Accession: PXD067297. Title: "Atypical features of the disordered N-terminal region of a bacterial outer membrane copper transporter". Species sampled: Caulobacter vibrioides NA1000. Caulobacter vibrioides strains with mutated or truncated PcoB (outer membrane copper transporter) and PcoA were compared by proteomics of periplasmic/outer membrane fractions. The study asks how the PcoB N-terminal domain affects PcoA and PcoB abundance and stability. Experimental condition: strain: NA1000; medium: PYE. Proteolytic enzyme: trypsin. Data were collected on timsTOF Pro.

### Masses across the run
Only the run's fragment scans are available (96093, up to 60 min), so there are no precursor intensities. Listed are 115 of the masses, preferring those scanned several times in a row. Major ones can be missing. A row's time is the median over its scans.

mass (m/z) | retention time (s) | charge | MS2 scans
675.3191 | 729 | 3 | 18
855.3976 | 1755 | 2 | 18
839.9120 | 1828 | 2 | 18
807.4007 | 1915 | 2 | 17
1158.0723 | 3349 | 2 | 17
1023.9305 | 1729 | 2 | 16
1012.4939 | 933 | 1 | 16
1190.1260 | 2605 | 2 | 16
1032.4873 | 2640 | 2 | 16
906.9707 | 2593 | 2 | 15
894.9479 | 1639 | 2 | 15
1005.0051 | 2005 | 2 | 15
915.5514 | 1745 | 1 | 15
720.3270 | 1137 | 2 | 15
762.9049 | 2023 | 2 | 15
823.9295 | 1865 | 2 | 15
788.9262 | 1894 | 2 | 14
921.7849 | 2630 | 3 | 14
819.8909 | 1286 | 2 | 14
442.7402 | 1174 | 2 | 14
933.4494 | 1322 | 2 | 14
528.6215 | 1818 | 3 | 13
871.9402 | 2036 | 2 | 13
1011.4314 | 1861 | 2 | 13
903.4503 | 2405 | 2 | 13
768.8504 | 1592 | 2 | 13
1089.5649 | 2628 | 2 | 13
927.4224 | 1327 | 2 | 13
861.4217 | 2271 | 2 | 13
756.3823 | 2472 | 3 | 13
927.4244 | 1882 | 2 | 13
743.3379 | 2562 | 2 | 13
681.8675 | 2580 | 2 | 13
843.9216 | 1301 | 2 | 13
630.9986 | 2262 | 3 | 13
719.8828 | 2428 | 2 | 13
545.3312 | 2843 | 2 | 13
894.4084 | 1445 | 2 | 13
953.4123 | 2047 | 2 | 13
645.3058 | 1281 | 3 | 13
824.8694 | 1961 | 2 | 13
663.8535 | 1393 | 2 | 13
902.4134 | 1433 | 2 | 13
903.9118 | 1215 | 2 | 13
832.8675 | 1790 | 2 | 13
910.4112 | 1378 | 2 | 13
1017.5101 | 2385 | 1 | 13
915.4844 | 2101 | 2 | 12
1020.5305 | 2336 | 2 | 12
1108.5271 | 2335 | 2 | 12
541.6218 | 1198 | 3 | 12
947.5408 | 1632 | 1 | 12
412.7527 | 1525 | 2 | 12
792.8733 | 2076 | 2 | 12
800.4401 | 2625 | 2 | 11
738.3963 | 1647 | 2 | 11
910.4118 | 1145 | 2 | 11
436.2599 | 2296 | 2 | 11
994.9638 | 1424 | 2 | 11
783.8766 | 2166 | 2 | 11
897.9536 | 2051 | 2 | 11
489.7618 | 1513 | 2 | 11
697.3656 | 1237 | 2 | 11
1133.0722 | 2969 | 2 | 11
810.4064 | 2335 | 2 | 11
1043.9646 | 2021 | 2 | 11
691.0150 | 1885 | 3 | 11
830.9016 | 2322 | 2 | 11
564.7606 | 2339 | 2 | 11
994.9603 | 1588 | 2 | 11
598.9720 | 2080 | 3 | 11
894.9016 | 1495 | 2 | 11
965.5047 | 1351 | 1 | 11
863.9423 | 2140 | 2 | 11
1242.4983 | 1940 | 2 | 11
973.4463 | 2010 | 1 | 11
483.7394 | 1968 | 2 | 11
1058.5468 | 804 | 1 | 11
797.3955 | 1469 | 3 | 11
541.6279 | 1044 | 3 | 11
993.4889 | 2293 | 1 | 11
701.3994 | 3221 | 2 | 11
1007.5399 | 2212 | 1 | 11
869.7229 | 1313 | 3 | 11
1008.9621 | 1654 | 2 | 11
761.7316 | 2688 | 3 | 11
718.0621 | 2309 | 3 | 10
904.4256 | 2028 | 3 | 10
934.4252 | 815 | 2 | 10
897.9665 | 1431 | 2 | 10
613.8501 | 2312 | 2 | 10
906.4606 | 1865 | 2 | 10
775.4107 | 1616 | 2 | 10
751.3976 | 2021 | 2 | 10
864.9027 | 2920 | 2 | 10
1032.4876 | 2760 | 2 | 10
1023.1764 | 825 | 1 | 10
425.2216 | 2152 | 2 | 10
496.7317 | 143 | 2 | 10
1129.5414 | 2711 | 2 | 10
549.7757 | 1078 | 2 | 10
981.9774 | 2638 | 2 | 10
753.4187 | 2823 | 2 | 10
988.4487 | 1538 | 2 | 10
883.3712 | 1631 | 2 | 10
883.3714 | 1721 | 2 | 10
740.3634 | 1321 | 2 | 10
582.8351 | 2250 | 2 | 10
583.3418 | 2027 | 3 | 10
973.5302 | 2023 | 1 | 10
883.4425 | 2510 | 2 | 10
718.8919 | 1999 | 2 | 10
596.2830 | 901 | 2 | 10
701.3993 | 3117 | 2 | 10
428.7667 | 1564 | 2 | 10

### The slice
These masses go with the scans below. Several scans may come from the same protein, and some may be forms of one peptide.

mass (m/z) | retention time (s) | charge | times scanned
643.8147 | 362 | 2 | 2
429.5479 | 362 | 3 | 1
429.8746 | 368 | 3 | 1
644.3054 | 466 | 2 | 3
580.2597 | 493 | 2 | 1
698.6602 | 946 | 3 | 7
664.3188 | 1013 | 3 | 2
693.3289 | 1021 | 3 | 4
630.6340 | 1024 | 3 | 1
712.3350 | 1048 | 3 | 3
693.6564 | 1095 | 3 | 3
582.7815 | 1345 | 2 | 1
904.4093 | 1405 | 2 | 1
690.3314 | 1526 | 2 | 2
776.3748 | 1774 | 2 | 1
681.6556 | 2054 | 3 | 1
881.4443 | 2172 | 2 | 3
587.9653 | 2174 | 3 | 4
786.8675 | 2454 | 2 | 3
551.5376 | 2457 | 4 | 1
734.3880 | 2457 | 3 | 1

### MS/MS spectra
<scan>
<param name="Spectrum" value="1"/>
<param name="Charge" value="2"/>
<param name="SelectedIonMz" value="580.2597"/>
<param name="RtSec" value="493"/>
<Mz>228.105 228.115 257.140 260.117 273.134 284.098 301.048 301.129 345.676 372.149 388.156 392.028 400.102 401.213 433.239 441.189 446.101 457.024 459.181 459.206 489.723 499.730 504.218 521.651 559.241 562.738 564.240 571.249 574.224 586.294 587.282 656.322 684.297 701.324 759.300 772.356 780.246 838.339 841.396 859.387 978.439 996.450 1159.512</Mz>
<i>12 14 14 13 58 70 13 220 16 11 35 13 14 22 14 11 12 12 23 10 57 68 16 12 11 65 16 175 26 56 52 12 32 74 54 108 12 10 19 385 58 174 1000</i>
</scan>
Proposed sequence: YHSAN(deam)GQPER
Estimated confidence: secure
Fragment matches: 273.134 a2+; 301.129 b2+; 372.149 internal AN(deam)GQ; 388.156 b3+; 401.213 y3+; 441.189 b4-H2O+; 489.723 y9-H2O++; 571.249 p-H2O++; 574.224 b5+; 586.294 y5+; 684.297 y6-NH3+; 701.324 y6+; 759.300 b7+; 772.356 y7+; 838.339 b8-H2O+; 859.387 y8+; 978.439 y9-H2O+; 996.450 y9+; 1159.512 p+

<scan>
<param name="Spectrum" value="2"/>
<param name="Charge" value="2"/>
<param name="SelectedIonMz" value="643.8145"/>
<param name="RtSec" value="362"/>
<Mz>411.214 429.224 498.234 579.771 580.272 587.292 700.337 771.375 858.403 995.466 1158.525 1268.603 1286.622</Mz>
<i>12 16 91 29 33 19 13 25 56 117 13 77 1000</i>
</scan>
Proposed sequence: KYHSANGQPER
Estimated confidence: secure
Fragment matches: 411.214 b3-H2O+; 429.224 b3+; 498.234 y9++; 579.771 y10++; 580.272 y10++ 13C; 587.292 b5+; 700.337 y6+; 771.375 y7+; 858.403 y8+; 995.466 y9+; 1158.525 y10+; 1286.622 p+

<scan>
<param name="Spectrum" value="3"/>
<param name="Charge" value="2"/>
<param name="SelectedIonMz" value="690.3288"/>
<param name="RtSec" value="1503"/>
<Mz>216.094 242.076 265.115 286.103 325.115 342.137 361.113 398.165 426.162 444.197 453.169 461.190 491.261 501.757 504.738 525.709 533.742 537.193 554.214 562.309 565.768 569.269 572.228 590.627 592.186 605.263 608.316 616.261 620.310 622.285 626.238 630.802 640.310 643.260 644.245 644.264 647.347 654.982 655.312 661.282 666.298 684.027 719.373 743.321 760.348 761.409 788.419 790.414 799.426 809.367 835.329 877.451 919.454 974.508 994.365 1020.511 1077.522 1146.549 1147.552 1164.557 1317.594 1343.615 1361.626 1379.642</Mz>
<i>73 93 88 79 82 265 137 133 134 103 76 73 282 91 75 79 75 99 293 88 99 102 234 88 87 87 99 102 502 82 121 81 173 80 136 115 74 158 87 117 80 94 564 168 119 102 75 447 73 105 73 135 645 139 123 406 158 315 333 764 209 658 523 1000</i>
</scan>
Proposed sequence: TNSGTEAVEC(cam)ALK
Estimated confidence: secure
Fragment matches: 216.094 b2+; 286.103 b3-NH3+; 342.137 b4-H2O+; 461.190 b5+; 491.261 y4+; 501.757 y9-H2O++; 572.228 b6-H2O+; 620.310 y5+; 630.802 y12-H2O++; 643.260 b7-H2O+; 644.245 b7-NH3+; 661.282 b7+; 719.373 y6+; 743.321 b8-NH3+; 760.348 b8+; 790.414 y7+; 919.454 y8+; 1020.511 y9+; 1077.522 y10+; 1146.549 y11-H2O+; 1147.552 y11-NH3+; 1164.557 y11+; 1379.642 p+

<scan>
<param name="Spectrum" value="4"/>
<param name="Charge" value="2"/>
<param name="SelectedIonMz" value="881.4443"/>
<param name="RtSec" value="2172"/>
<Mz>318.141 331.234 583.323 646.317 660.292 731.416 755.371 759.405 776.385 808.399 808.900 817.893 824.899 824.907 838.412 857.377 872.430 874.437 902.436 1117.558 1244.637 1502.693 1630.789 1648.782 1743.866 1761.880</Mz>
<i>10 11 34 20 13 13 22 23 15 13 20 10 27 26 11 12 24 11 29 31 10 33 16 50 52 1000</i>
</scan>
Proposed sequence: LPGYSQLTFGDHDAIK
Estimated confidence: secure
Fragment matches: 331.234 y3+; 583.323 y5+; 646.317 b6+; 755.371 y7+; 759.405 b7+; 776.385 y14++; 808.399 b15++; 808.900 b15++ 13C; 824.899 y15++; 872.430 p-H2O++; 902.436 y8+; 1244.637 y11+; 1502.693 b14+; 1630.789 y15-H2O+; 1648.782 y15+; 1761.880 p+

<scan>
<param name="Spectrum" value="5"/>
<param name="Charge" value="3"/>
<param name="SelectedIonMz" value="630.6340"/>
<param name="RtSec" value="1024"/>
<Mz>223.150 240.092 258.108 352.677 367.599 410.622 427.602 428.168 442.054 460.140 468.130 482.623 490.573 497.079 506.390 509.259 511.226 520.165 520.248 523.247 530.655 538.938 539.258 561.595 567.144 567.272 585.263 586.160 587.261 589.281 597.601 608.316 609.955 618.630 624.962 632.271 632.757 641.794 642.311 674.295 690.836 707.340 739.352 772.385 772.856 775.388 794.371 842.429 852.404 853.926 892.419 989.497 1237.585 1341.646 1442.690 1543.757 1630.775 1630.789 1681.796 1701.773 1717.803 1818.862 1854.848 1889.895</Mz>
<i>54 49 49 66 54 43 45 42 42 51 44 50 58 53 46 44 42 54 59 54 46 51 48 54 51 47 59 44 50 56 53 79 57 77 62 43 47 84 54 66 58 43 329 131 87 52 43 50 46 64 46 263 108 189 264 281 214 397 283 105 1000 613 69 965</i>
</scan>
Proposed sequence: ATSSTTSQHHIMGVYNR
Estimated confidence: secure
Fragment matches: 511.226 b10-NH3++; 567.272 b11-H2O++; 608.316 y5+; 624.962 p-NH3+++; 641.794 b12++; 739.352 y6+; 772.385 y13++; 989.497 y8+; 1237.585 y10-NH3+; 1341.646 y11+; 1442.690 y12+; 1543.757 y13+; 1630.775 y14+; 1717.803 y15+; 1818.862 y16+; 1889.895 p+

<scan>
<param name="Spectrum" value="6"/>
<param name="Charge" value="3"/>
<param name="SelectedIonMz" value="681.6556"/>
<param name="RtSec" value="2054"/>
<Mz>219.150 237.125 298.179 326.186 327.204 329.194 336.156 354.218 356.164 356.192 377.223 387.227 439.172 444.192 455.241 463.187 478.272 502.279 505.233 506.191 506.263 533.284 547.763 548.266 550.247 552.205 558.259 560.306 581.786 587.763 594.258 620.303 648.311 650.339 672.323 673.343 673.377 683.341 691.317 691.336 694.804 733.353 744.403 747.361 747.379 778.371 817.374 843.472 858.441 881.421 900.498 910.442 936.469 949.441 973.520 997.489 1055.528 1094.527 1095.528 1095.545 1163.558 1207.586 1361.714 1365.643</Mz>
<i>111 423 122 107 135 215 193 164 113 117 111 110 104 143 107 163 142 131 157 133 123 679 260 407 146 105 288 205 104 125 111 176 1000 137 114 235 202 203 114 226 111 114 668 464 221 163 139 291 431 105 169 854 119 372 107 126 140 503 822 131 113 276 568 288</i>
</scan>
Proposed sequence: TYAAVNASGNPSYVDGFGPR
Estimated confidence: secure
Fragment matches: 237.125 a2+; 329.194 y3+; 336.156 b3+; 356.192 internal AAVN; 506.263 b5+; 533.284 y5+; 547.763 y10++; 620.303 b6+; 648.311 y6+; 691.336 b7+; 747.379 y7+; 778.371 b8+; 817.374 b9-H2O+; 881.421 y18-NH3++; 910.442 y8+; 949.441 b10+; 1094.527 y10+
Likely co-fragmented peptide: LSDM(ox)GVAMGLQPK [z=2] - 463.187 b4+; 744.403 y7+; 843.472 y8+; 900.498 y9+

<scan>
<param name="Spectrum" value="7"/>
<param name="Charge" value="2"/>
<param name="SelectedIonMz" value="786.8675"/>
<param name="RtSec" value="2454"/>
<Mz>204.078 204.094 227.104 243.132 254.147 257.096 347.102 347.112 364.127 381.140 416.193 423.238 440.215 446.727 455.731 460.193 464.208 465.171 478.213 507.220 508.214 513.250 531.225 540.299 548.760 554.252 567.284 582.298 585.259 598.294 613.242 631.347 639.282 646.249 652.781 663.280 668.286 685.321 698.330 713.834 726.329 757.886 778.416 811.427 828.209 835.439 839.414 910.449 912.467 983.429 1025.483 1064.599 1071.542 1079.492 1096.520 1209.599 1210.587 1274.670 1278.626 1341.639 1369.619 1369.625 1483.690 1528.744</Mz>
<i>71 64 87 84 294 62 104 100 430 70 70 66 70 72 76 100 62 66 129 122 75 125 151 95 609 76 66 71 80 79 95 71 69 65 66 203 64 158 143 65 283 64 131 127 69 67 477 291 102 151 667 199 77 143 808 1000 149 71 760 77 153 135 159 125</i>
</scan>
Proposed sequence: IPEQEELADALC(cam)AN
Estimated confidence: secure
Fragment matches: 204.094 y2+; 227.104 internal PE; 243.132 internal EL; 347.102 y3-NH3+; 364.127 y3+; 416.193 internal ALC(cam)A; 460.193 y4-NH3+; 531.225 y5-NH3+; 613.242 internal PEQEE; 646.249 y6-NH3+; 663.280 y6+; 726.329 b6+; 839.414 b7+; 910.449 b8+; 1025.483 b9+; 1079.492 b10-NH3+; 1096.520 b10+; 1209.599 b11+; 1341.639 a12+; 1369.625 b12+

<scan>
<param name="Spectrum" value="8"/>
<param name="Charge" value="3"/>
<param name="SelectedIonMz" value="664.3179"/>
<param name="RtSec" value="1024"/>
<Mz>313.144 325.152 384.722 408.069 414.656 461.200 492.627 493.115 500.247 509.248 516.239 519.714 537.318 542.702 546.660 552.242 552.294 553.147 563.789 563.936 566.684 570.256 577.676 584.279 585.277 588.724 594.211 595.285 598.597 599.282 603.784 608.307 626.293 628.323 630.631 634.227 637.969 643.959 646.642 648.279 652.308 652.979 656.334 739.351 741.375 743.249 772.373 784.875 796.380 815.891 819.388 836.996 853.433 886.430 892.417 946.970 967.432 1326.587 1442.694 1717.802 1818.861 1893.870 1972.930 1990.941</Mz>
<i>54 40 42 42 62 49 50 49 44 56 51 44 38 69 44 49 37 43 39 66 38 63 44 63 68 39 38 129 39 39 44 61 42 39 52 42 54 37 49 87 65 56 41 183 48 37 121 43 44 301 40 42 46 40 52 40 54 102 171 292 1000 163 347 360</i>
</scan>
Relative to scan 5, the neutral mass is about 101.05 Da heavier. The peaks in common include that scan's y5+, y6+, y12+, y13++, y15+ and y16+.
Proposed sequence: TATSSTTSQHHIMGVYNR
Estimated confidence: secure
Fragment matches: 570.256 b11++; 608.307 y5+; 630.631 y17+++; 739.351 y6+; 772.373 y13++; 815.891 y14++; 1442.694 y12+; 1717.802 y15+; 1818.861 y16+; 1990.941 p+

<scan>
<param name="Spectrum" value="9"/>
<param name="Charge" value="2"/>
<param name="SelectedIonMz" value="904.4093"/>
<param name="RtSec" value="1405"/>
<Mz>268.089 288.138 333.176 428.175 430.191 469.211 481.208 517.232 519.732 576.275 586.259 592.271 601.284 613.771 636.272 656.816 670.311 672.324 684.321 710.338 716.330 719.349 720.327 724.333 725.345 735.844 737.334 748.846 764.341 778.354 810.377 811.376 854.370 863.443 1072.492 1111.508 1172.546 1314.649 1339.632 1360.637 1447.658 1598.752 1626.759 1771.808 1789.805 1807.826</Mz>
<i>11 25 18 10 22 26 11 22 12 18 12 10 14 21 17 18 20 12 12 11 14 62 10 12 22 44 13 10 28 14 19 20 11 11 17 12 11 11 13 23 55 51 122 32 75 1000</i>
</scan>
Proposed sequence: STATSSTTSQHHIMGVY
Estimated confidence: probable
Fragment matches: 288.138 internal MGV; 430.191 b5-H2O+; 469.211 y4+; 517.232 b6-H2O+; 613.771 b12++; 636.272 b7+; 670.311 b13++; 719.349 y6+; 724.333 y13++; 735.844 b14++; 737.334 b8+; 764.341 b15++; 810.377 y15++; 1172.546 y10+; 1339.632 b13+; 1360.637 y12+; 1447.658 y13+; 1598.752 a16+; 1626.759 b16+; 1807.826 p+

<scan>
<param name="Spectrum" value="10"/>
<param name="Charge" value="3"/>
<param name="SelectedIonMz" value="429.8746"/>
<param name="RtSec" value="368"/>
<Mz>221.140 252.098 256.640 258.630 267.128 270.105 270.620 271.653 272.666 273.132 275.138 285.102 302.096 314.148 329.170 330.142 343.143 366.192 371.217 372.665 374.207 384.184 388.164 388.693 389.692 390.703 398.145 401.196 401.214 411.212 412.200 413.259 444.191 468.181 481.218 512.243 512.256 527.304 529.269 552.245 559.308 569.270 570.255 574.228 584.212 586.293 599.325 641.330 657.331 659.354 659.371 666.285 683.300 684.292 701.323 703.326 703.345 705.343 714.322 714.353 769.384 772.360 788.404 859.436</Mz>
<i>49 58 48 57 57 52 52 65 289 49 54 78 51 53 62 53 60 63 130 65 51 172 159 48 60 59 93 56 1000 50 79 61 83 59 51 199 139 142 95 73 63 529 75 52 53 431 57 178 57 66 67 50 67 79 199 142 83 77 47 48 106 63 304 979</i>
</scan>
Relative to scan 1, the neutral mass is about 128.10 Da heavier. The peaks in common include scan 1's y3+, y5+, y6+ and y7+.
Proposed sequence: KYHSAN(deam)GQPER
Estimated confidence: secure
Fragment matches: 258.630 b4++; 275.138 b2-NH3+; 384.184 y3-NH3+; 388.164 internal YHS; 401.214 y3+; 411.212 b3-H2O+; 412.200 b3-NH3+; 512.243 y4-NH3+; 529.269 y4+; 569.270 y5-NH3+; 586.293 y5+; 683.300 y6-H2O+; 684.292 y6-NH3+; 701.323 y6+; 772.360 y7+

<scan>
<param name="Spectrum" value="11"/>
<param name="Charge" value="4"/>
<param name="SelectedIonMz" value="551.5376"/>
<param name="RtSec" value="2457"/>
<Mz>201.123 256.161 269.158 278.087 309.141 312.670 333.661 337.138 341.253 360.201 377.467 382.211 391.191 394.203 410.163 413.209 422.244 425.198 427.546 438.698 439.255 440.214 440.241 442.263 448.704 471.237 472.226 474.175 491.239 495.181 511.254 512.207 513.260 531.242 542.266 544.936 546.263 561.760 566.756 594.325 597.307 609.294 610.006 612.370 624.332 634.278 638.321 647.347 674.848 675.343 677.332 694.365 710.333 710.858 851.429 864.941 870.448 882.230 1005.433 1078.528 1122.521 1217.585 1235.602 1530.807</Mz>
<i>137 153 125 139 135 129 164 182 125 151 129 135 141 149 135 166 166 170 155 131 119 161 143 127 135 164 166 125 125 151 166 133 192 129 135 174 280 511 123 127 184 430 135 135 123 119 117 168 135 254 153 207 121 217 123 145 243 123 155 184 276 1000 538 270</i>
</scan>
Proposed sequence: AAIASPTTAAIIVEPVQGEGGAR and an aluminium ion in place of three protons (+23.958 Da), position not fixed by the fragments
Estimated confidence: uncertain
Fragment matches: 360.201 y4+; 382.211 internal PVQG; 471.237 y5-H2O+; 511.254 internal PVQGE; 546.263 y6+; 561.760 y11++; 594.325 b7-H2O+; 609.294 y12-H2O++; 674.848 y13++; 870.448 y9+; 1005.433 y10-H2O+; 1122.521 y11+; 1217.585 y12-H2O+; 1235.602 y12+

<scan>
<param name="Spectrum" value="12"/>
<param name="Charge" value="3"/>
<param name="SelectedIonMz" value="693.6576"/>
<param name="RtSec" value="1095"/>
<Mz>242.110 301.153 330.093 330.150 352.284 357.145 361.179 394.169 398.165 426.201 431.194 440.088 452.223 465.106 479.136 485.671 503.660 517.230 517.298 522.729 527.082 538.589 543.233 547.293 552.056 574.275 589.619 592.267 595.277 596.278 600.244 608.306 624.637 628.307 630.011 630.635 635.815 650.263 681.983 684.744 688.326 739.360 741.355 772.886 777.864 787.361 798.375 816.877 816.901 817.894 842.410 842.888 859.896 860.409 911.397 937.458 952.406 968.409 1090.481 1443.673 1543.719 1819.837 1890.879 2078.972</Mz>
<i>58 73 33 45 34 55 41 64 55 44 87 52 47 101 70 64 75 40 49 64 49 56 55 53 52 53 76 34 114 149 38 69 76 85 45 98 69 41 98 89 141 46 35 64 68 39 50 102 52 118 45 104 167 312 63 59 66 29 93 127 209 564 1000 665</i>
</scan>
Against scan 8, the neutral mass is about 88.02 Da heavier. Recurring here: scan 8's y5+ and y6+. Shifted by that mass, divided by the ion's charge: scan 8's y14++ to 859.896 (y15++ here).
Proposed sequence: STATSSTTSQ(deam)HHIMGVYNR
Estimated confidence: probable
Fragment matches: 242.110 b3-H2O+; 361.179 b4+; 452.223 y3+; 517.230 b6-H2O+; 608.306 y5+; 628.307 y10++; 739.360 y6+; 859.896 y15++; 1090.481 b11+; 1443.673 y12+; 1819.837 y16+; 1890.879 y17+

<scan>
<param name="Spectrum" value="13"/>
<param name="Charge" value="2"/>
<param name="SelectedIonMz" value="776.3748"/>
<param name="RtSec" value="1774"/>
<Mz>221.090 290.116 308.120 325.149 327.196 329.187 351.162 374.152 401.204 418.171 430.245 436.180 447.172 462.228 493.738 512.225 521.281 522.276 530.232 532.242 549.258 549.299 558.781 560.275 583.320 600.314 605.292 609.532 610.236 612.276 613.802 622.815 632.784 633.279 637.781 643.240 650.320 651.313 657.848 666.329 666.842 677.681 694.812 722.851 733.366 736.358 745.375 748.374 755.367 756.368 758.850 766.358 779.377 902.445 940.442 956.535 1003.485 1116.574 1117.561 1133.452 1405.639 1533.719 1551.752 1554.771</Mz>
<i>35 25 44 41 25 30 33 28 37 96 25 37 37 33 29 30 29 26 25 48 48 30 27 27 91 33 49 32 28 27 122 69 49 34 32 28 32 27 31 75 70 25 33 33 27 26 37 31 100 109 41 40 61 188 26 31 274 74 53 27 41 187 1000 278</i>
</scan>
Against scan 4, this peptide measures about 210.14 Da lighter. Recurring here: scan 4's y5+, y7+ and y8+. Shifted by that mass: scan 4's b6+ to 436.180 (b4+ here), b7+ to 549.258 (b5+ here).
Proposed sequence: GYSQLTFGDHDAIK
Estimated confidence: secure
Fragment matches: 221.090 b2+; 290.116 b3-H2O+; 308.120 b3+; 418.171 b4-H2O+; 436.180 b4+; 493.738 y9-NH3++; 532.242 b5-NH3+; 549.258 b5+; 558.781 y10++; 583.320 y5+; 613.802 y11-H2O++; 622.815 y11++; 633.279 b6-NH3+; 637.781 b12-H2O++; 650.320 b6+; 666.329 y12++; 694.812 b13-NH3++; 755.367 y7+; 779.377 b7-H2O+; 902.445 y8+; 1003.485 y9+; 1116.574 y10+; 1405.639 b13+

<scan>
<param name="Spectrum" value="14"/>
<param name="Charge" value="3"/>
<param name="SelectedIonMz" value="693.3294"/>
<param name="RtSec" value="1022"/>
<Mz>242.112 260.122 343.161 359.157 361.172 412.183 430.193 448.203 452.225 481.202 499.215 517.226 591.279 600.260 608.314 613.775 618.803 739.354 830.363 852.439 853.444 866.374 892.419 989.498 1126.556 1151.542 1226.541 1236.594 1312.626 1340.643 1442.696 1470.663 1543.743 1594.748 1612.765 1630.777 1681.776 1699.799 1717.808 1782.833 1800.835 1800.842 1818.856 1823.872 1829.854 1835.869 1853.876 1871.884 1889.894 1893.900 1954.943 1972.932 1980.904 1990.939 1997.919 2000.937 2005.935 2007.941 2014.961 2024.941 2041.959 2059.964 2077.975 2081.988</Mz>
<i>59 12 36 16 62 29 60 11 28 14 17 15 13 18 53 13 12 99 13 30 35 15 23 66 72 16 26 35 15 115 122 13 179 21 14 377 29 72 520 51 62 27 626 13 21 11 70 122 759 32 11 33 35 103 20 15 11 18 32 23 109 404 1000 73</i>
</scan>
Against scan 12, the neutral mass is about 0.98 Da lighter. Shared peaks include scan 12's b4+, y3+, y5+ and y6+. Shifted by that mass: that scan's y12+ to 1442.696, y16+ to 1818.856, y17+ to 1889.894.
Proposed sequence: STATSSTTSQHHIMGVYNR
Estimated confidence: secure
Fragment matches: 242.112 b3-H2O+; 260.122 b3+; 343.161 b4-H2O+; 361.172 b4+; 430.193 b5-H2O+; 448.203 b5+; 452.225 y3+; 517.226 b6-H2O+; 608.314 y5+; 613.775 b12++; 739.354 y6+; 852.439 y7+; 989.498 y8+; 1126.556 y9+; 1226.541 b12+; 1442.696 y12+; 1470.663 b14+; 1543.743 y13+; 1612.765 y14-H2O+; 1630.777 y14+; 1699.799 y15-H2O+; 1717.808 y15+; 1800.842 y16-H2O+; 1818.856 y16+; 1871.884 y17-H2O+; 1889.894 y17+; 1972.932 y18-H2O+; 1990.939 y18+; 2077.975 p+

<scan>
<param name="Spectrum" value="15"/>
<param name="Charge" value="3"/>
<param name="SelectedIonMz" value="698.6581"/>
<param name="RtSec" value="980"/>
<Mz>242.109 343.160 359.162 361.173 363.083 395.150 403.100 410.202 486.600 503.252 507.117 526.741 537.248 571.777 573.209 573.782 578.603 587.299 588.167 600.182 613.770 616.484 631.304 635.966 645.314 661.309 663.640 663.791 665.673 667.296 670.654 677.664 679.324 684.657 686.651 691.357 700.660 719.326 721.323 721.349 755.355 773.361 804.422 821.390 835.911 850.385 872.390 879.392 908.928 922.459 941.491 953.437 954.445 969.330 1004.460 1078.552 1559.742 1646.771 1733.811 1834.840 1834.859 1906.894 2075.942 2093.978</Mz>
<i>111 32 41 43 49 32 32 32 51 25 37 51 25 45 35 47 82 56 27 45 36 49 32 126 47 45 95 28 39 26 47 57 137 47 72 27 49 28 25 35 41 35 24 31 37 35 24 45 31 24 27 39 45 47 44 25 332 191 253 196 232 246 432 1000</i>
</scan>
Compared with scan 14, this peptide measures about 15.99 Da heavier. The peaks in common include scan 14's b4+ and b12++. Moved by the same mass: that scan's y6+ to 755.355, y13+ to 1559.742, y14+ to 1646.771, y15+ to 1733.811, y16+ to 1834.859.
Proposed sequence: STATSSTTSQHHIM(ox)GVYNR
Estimated confidence: secure
Fragment matches: 242.109 b3-H2O+; 343.160 b4-H2O+; 361.173 b4+; 503.252 y8++; 571.777 y9++; 613.770 b12++; 635.966 y17+++; 661.309 b13-H2O++; 679.324 y11++; 691.357 y6-CH4SO+; 719.326 b8-H2O+; 755.355 y6+; 908.928 y16-H2O++; 941.491 y8-CH4SO+; 953.437 y17++; 1078.552 y9-CH4SO+; 1559.742 y13+; 1646.771 y14+; 1733.811 y15+; 1834.859 y16+; 2093.978 p+

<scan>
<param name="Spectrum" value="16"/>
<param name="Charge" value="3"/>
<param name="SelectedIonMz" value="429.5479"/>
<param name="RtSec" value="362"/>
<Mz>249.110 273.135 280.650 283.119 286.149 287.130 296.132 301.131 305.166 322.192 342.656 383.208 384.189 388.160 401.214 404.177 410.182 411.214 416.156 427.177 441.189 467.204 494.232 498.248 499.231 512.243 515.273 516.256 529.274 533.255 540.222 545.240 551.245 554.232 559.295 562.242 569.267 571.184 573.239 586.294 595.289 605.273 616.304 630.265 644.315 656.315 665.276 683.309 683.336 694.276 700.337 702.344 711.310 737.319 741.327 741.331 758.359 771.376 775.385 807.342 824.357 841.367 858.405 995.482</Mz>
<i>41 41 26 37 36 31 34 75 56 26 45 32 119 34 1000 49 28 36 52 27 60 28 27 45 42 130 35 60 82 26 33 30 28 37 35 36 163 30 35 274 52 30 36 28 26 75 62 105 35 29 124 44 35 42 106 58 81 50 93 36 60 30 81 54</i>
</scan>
The same neutral mass as scan 2, in a different charge state and at about the same time. The peaks in common include that scan's y6+, y7+ and y8+.
Proposed sequence: KYHSANGQPER
Estimated confidence: secure
Fragment matches: 273.135 internal YH-CO; 286.149 y2-H2O+; 301.131 internal YH; 342.656 b6-NH3++; 383.208 y3-H2O+; 384.189 y3-NH3+; 388.160 internal YHS; 401.214 y3+; 411.214 b3-H2O+; 498.248 b4-H2O+; 499.231 b4-NH3+; 512.243 y4-NH3+; 516.256 b4+; 529.274 y4+; 569.267 y5-NH3+; 586.294 y5+; 683.309 y6-NH3+; 700.337 y6+; 741.331 b7-NH3+; 758.359 b7+; 771.376 y7+; 858.405 y8+

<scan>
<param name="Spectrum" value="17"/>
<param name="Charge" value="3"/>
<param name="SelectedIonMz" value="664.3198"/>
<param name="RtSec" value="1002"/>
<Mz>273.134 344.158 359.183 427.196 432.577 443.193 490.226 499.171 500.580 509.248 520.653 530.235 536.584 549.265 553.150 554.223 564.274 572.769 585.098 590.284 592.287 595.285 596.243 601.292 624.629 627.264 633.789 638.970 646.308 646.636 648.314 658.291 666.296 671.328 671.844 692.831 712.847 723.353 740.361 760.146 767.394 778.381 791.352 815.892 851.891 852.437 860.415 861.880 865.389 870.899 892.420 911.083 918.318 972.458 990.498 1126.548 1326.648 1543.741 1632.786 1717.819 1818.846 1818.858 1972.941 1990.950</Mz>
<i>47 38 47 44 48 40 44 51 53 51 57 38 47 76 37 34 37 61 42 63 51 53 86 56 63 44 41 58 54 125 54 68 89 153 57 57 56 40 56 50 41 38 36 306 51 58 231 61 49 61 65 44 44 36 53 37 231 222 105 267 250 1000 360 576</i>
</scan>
The same precursor as scan 8 and at about the same time. Shared peaks include scan 8's y14++, y15+ and y16+.
Proposed sequence: TATSSTTSQHHIMGVYNR
Estimated confidence: favoured
Fragment matches: 671.328 y11++; 712.847 y12-H2O++; 815.892 y14++; 851.891 b16++; 852.437 y7+; 865.389 b9+; 972.458 y8-NH3+; 1126.548 y9+; 1543.741 y13+; 1717.819 y15+; 1818.858 y16+

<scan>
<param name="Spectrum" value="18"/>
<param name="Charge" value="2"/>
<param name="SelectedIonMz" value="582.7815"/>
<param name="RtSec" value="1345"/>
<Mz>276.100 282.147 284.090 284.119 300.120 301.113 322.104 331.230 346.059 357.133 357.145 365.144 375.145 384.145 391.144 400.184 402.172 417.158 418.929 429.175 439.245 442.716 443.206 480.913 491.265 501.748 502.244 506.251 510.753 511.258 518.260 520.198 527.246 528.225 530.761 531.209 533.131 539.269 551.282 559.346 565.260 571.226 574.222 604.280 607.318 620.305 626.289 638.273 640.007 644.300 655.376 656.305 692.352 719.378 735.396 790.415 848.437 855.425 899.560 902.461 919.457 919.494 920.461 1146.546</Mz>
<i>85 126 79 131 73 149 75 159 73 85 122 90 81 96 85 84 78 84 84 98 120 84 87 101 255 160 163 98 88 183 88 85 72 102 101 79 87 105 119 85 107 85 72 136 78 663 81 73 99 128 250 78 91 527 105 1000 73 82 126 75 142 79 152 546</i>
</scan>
Compared with scan 3, this peptide measures about 215.09 Da lighter. The peaks in common include scan 3's y4+, y5+, y6+, y7+ and y8+.
Proposed sequence: SGTEAVEC(cam)ALK
Estimated confidence: secure
Fragment matches: 331.230 y3+; 357.145 b4-H2O+; 375.145 b4+; 491.265 y4+; 501.748 y9-H2O++; 502.244 y9-NH3++; 510.753 y9++; 527.246 b6-H2O+; 530.761 y10-NH3++; 539.269 y10++; 620.305 y5+; 719.378 y6+; 790.415 y7+; 919.457 y8+; 920.461 y8+ 13C

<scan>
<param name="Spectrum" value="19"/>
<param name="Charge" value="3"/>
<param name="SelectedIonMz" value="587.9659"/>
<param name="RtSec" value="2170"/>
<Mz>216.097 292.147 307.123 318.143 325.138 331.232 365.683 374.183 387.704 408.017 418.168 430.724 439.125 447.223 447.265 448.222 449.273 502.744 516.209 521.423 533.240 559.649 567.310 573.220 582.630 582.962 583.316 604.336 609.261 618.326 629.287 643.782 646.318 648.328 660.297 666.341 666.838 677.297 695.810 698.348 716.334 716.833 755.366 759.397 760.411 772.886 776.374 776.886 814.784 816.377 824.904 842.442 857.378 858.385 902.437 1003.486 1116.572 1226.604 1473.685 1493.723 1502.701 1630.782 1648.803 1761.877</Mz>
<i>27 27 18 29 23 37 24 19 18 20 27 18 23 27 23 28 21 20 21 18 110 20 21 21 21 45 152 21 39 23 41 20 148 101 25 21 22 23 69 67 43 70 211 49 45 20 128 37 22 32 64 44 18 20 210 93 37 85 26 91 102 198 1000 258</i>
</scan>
The same neutral mass as scan 4, in a different charge state and at about the same time. Recurring here: that scan's b14+, y3+, y5+, y7+, y8+, y14++, y15+ and y15++.
Proposed sequence: LPGYSQLTFGDHDAIK
Estimated confidence: secure
Fragment matches: 216.097 internal SQ; 318.143 internal PGY; 331.232 y3+; 533.240 internal PGYSQ; 583.316 y5+; 618.326 a6+; 629.287 b6-NH3+; 646.318 b6+; 666.341 y12++; 666.838 y12++ 13C; 698.348 y6+; 716.334 b13++; 716.833 b13++ 13C; 755.366 y7+; 759.397 b7+; 776.374 y14++; 816.377 y15-NH3++; 824.904 y15++; 842.442 b8-H2O+; 902.437 y8+; 1003.486 y9+; 1116.572 y10+; 1226.604 y11-H2O+; 1502.701 b14+; 1630.782 y15-H2O+; 1648.803 y15+; 1761.877 p+

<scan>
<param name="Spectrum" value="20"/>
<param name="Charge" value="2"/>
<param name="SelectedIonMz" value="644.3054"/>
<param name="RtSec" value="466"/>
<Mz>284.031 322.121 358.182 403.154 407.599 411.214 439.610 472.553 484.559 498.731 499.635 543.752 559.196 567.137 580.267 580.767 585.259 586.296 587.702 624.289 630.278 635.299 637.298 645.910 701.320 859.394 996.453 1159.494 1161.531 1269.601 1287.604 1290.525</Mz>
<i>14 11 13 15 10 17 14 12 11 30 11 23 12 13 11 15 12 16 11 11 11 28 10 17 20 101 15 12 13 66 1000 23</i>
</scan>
Against scan 16, this peptide measures about 0.97 Da heavier. The peaks in common include scan 16's y5+. Moved by the same mass: that scan's y6+ to 701.320, y8+ to 859.394.
Proposed sequence: KYHSAN(deam)GQPER
Estimated confidence: secure
Fragment matches: 411.214 b3-H2O+; 498.731 y9++; 580.267 y10++; 580.767 y10++ 13C; 586.296 y5+; 635.299 p-H2O++; 701.320 y6+; 859.394 y8+; 996.453 y9+; 1287.604 p+

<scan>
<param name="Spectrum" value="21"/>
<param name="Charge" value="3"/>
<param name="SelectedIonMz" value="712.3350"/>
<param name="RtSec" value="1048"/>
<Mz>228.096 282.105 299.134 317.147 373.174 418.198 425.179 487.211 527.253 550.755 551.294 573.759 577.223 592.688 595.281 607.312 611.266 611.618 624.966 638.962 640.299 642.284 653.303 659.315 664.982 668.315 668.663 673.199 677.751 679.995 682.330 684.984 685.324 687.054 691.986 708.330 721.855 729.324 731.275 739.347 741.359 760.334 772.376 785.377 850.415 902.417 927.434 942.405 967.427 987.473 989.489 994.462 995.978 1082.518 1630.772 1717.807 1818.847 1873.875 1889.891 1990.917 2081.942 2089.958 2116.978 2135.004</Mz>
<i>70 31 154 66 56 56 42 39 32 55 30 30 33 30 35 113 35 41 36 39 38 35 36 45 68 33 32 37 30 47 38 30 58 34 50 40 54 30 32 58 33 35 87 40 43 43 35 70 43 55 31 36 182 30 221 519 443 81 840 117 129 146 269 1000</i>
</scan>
Against scan 14, the neutral mass is about 57.02 Da heavier. The peaks in common include that scan's y6+, y8+, y14+, y15+, y16+, y17+ and y18+. Moved by the same mass, divided by the ion's charge: that scan's b3+ to 317.147, b4+ to 418.198, b12++ to 642.284.
Proposed sequence: (cam)-STATSSTTSQHHIMGVYNR
Estimated confidence: probable
Fragment matches: 228.096 b2-H2O+; 299.134 b3-H2O+; 317.147 b3+; 418.198 b4+; 487.211 b5-H2O+; 551.294 y4+; 573.759 b11++; 642.284 b12++; 721.855 y12++; 739.347 y6+; 772.376 y13++; 850.415 y15-H2O++; 987.473 y18-NH3++; 989.489 y8+; 995.978 y18++; 1630.772 y14+; 1717.807 y15+; 1818.847 y16+; 1889.891 y17+; 1990.917 y18+; 2135.004 p+

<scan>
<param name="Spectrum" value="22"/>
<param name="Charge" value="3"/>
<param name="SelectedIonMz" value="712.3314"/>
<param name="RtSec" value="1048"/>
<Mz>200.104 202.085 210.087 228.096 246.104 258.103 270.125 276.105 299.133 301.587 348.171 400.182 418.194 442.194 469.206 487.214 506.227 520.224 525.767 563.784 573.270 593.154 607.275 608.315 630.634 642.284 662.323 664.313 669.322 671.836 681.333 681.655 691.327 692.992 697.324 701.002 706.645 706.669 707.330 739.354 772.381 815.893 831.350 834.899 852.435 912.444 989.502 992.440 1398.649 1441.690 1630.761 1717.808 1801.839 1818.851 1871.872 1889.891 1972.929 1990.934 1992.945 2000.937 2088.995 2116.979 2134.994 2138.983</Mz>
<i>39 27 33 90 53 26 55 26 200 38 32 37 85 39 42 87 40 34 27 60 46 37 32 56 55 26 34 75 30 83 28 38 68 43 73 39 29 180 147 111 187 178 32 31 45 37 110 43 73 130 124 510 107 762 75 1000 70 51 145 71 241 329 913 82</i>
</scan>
Same precursor as scan 21 and at about the same time. Recurring here: that scan's y6+, y8+, y13++, y14+, y15+, y16+, y17+ and y18+.
Proposed sequence: (cam)-STATSSTTSQHHIMGVYNR
Estimated confidence: probable
Fragment matches: 228.096 b2-H2O+; 246.104 b2+; 299.133 b3-H2O+; 400.182 b4-H2O+; 418.194 b4+; 487.214 b5-H2O+; 563.784 y9++; 608.315 y5+; 630.634 y17+++; 642.284 b12++; 662.323 y11-H2O++; 706.669 p-NH3+++; 739.354 y6+; 772.381 y13++; 815.893 y14++; 852.435 y7+; 989.502 y8+; 1630.761 y14+; 1717.808 y15+; 1801.839 y16-NH3+; 1818.851 y16+; 1871.872 y17-H2O+; 1889.891 y17+; 1972.929 y18-H2O+; 1990.934 y18+; 2134.994 p+

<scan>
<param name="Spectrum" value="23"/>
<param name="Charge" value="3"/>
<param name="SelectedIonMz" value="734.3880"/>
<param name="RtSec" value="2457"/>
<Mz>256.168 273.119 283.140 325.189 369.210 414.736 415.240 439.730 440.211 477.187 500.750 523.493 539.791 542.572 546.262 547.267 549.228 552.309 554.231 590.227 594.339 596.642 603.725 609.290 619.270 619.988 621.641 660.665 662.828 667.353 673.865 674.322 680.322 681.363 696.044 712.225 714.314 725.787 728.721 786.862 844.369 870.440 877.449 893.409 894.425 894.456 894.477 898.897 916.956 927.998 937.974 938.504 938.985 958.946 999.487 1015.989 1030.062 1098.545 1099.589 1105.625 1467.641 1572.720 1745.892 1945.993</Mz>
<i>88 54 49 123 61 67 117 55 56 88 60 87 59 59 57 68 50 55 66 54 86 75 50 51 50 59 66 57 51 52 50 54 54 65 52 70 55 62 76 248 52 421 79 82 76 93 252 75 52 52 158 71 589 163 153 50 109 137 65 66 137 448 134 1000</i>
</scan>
Proposed sequence: no reliable match

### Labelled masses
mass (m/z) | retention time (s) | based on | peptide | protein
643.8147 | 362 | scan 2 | KYHSANGQPER | argD2
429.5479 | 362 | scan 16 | KYHSANGQPER | argD2
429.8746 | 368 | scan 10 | KYHSAN(deam)GQPER | argD2
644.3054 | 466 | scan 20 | KYHSAN(deam)GQPER | argD2
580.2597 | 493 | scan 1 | YHSAN(deam)GQPER | argD2
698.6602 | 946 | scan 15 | STATSSTTSQHHIM(ox)GVYNR | argD2
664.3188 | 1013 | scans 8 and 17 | TATSSTTSQHHIMGVYNR | argD2
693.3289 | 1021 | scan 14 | STATSSTTSQHHIMGVYNR | argD2
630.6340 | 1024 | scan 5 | ATSSTTSQHHIMGVYNR | argD2
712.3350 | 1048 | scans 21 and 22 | (cam)-STATSSTTSQHHIMGVYNR | argD2
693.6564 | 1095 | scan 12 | STATSSTTSQ(deam)HHIMGVYNR | argD2
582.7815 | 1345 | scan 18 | SGTEAVEC(cam)ALK | argD2
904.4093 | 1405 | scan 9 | STATSSTTSQHHIMGVY | argD2
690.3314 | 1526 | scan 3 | TNSGTEAVEC(cam)ALK | argD2
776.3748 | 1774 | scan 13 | GYSQLTFGDHDAIK | argD2
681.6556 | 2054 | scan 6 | TYAAVNASGNPSYVDGFGPR | argD2
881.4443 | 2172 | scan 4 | LPGYSQLTFGDHDAIK | argD2
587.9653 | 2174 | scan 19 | LPGYSQLTFGDHDAIK | argD2
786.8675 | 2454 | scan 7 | IPEQEELADALC(cam)AN | argD2
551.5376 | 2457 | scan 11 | AAIASPTTAAIIVEPVQGEGGAR and an aluminium ion in place of three protons (+23.958 Da), position not fixed by the fragments (only a guess) | argD2, if the peptide is right
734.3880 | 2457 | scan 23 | no label | -

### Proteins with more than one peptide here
- Scans 1, 2, 3, 4, 5, 6, 7, 8, 9, 10, 12, 13, 14, 15, 16, 18, 19, 20, 21 and 22: 12 peptides of Acetylornithine aminotransferase 2 (argD2, Q9A652). These scans cover residues 2-20, 80-93, 102-114, 118-128 and 142-177 of its 405 residues. Scans 11 and 17 may belong here too.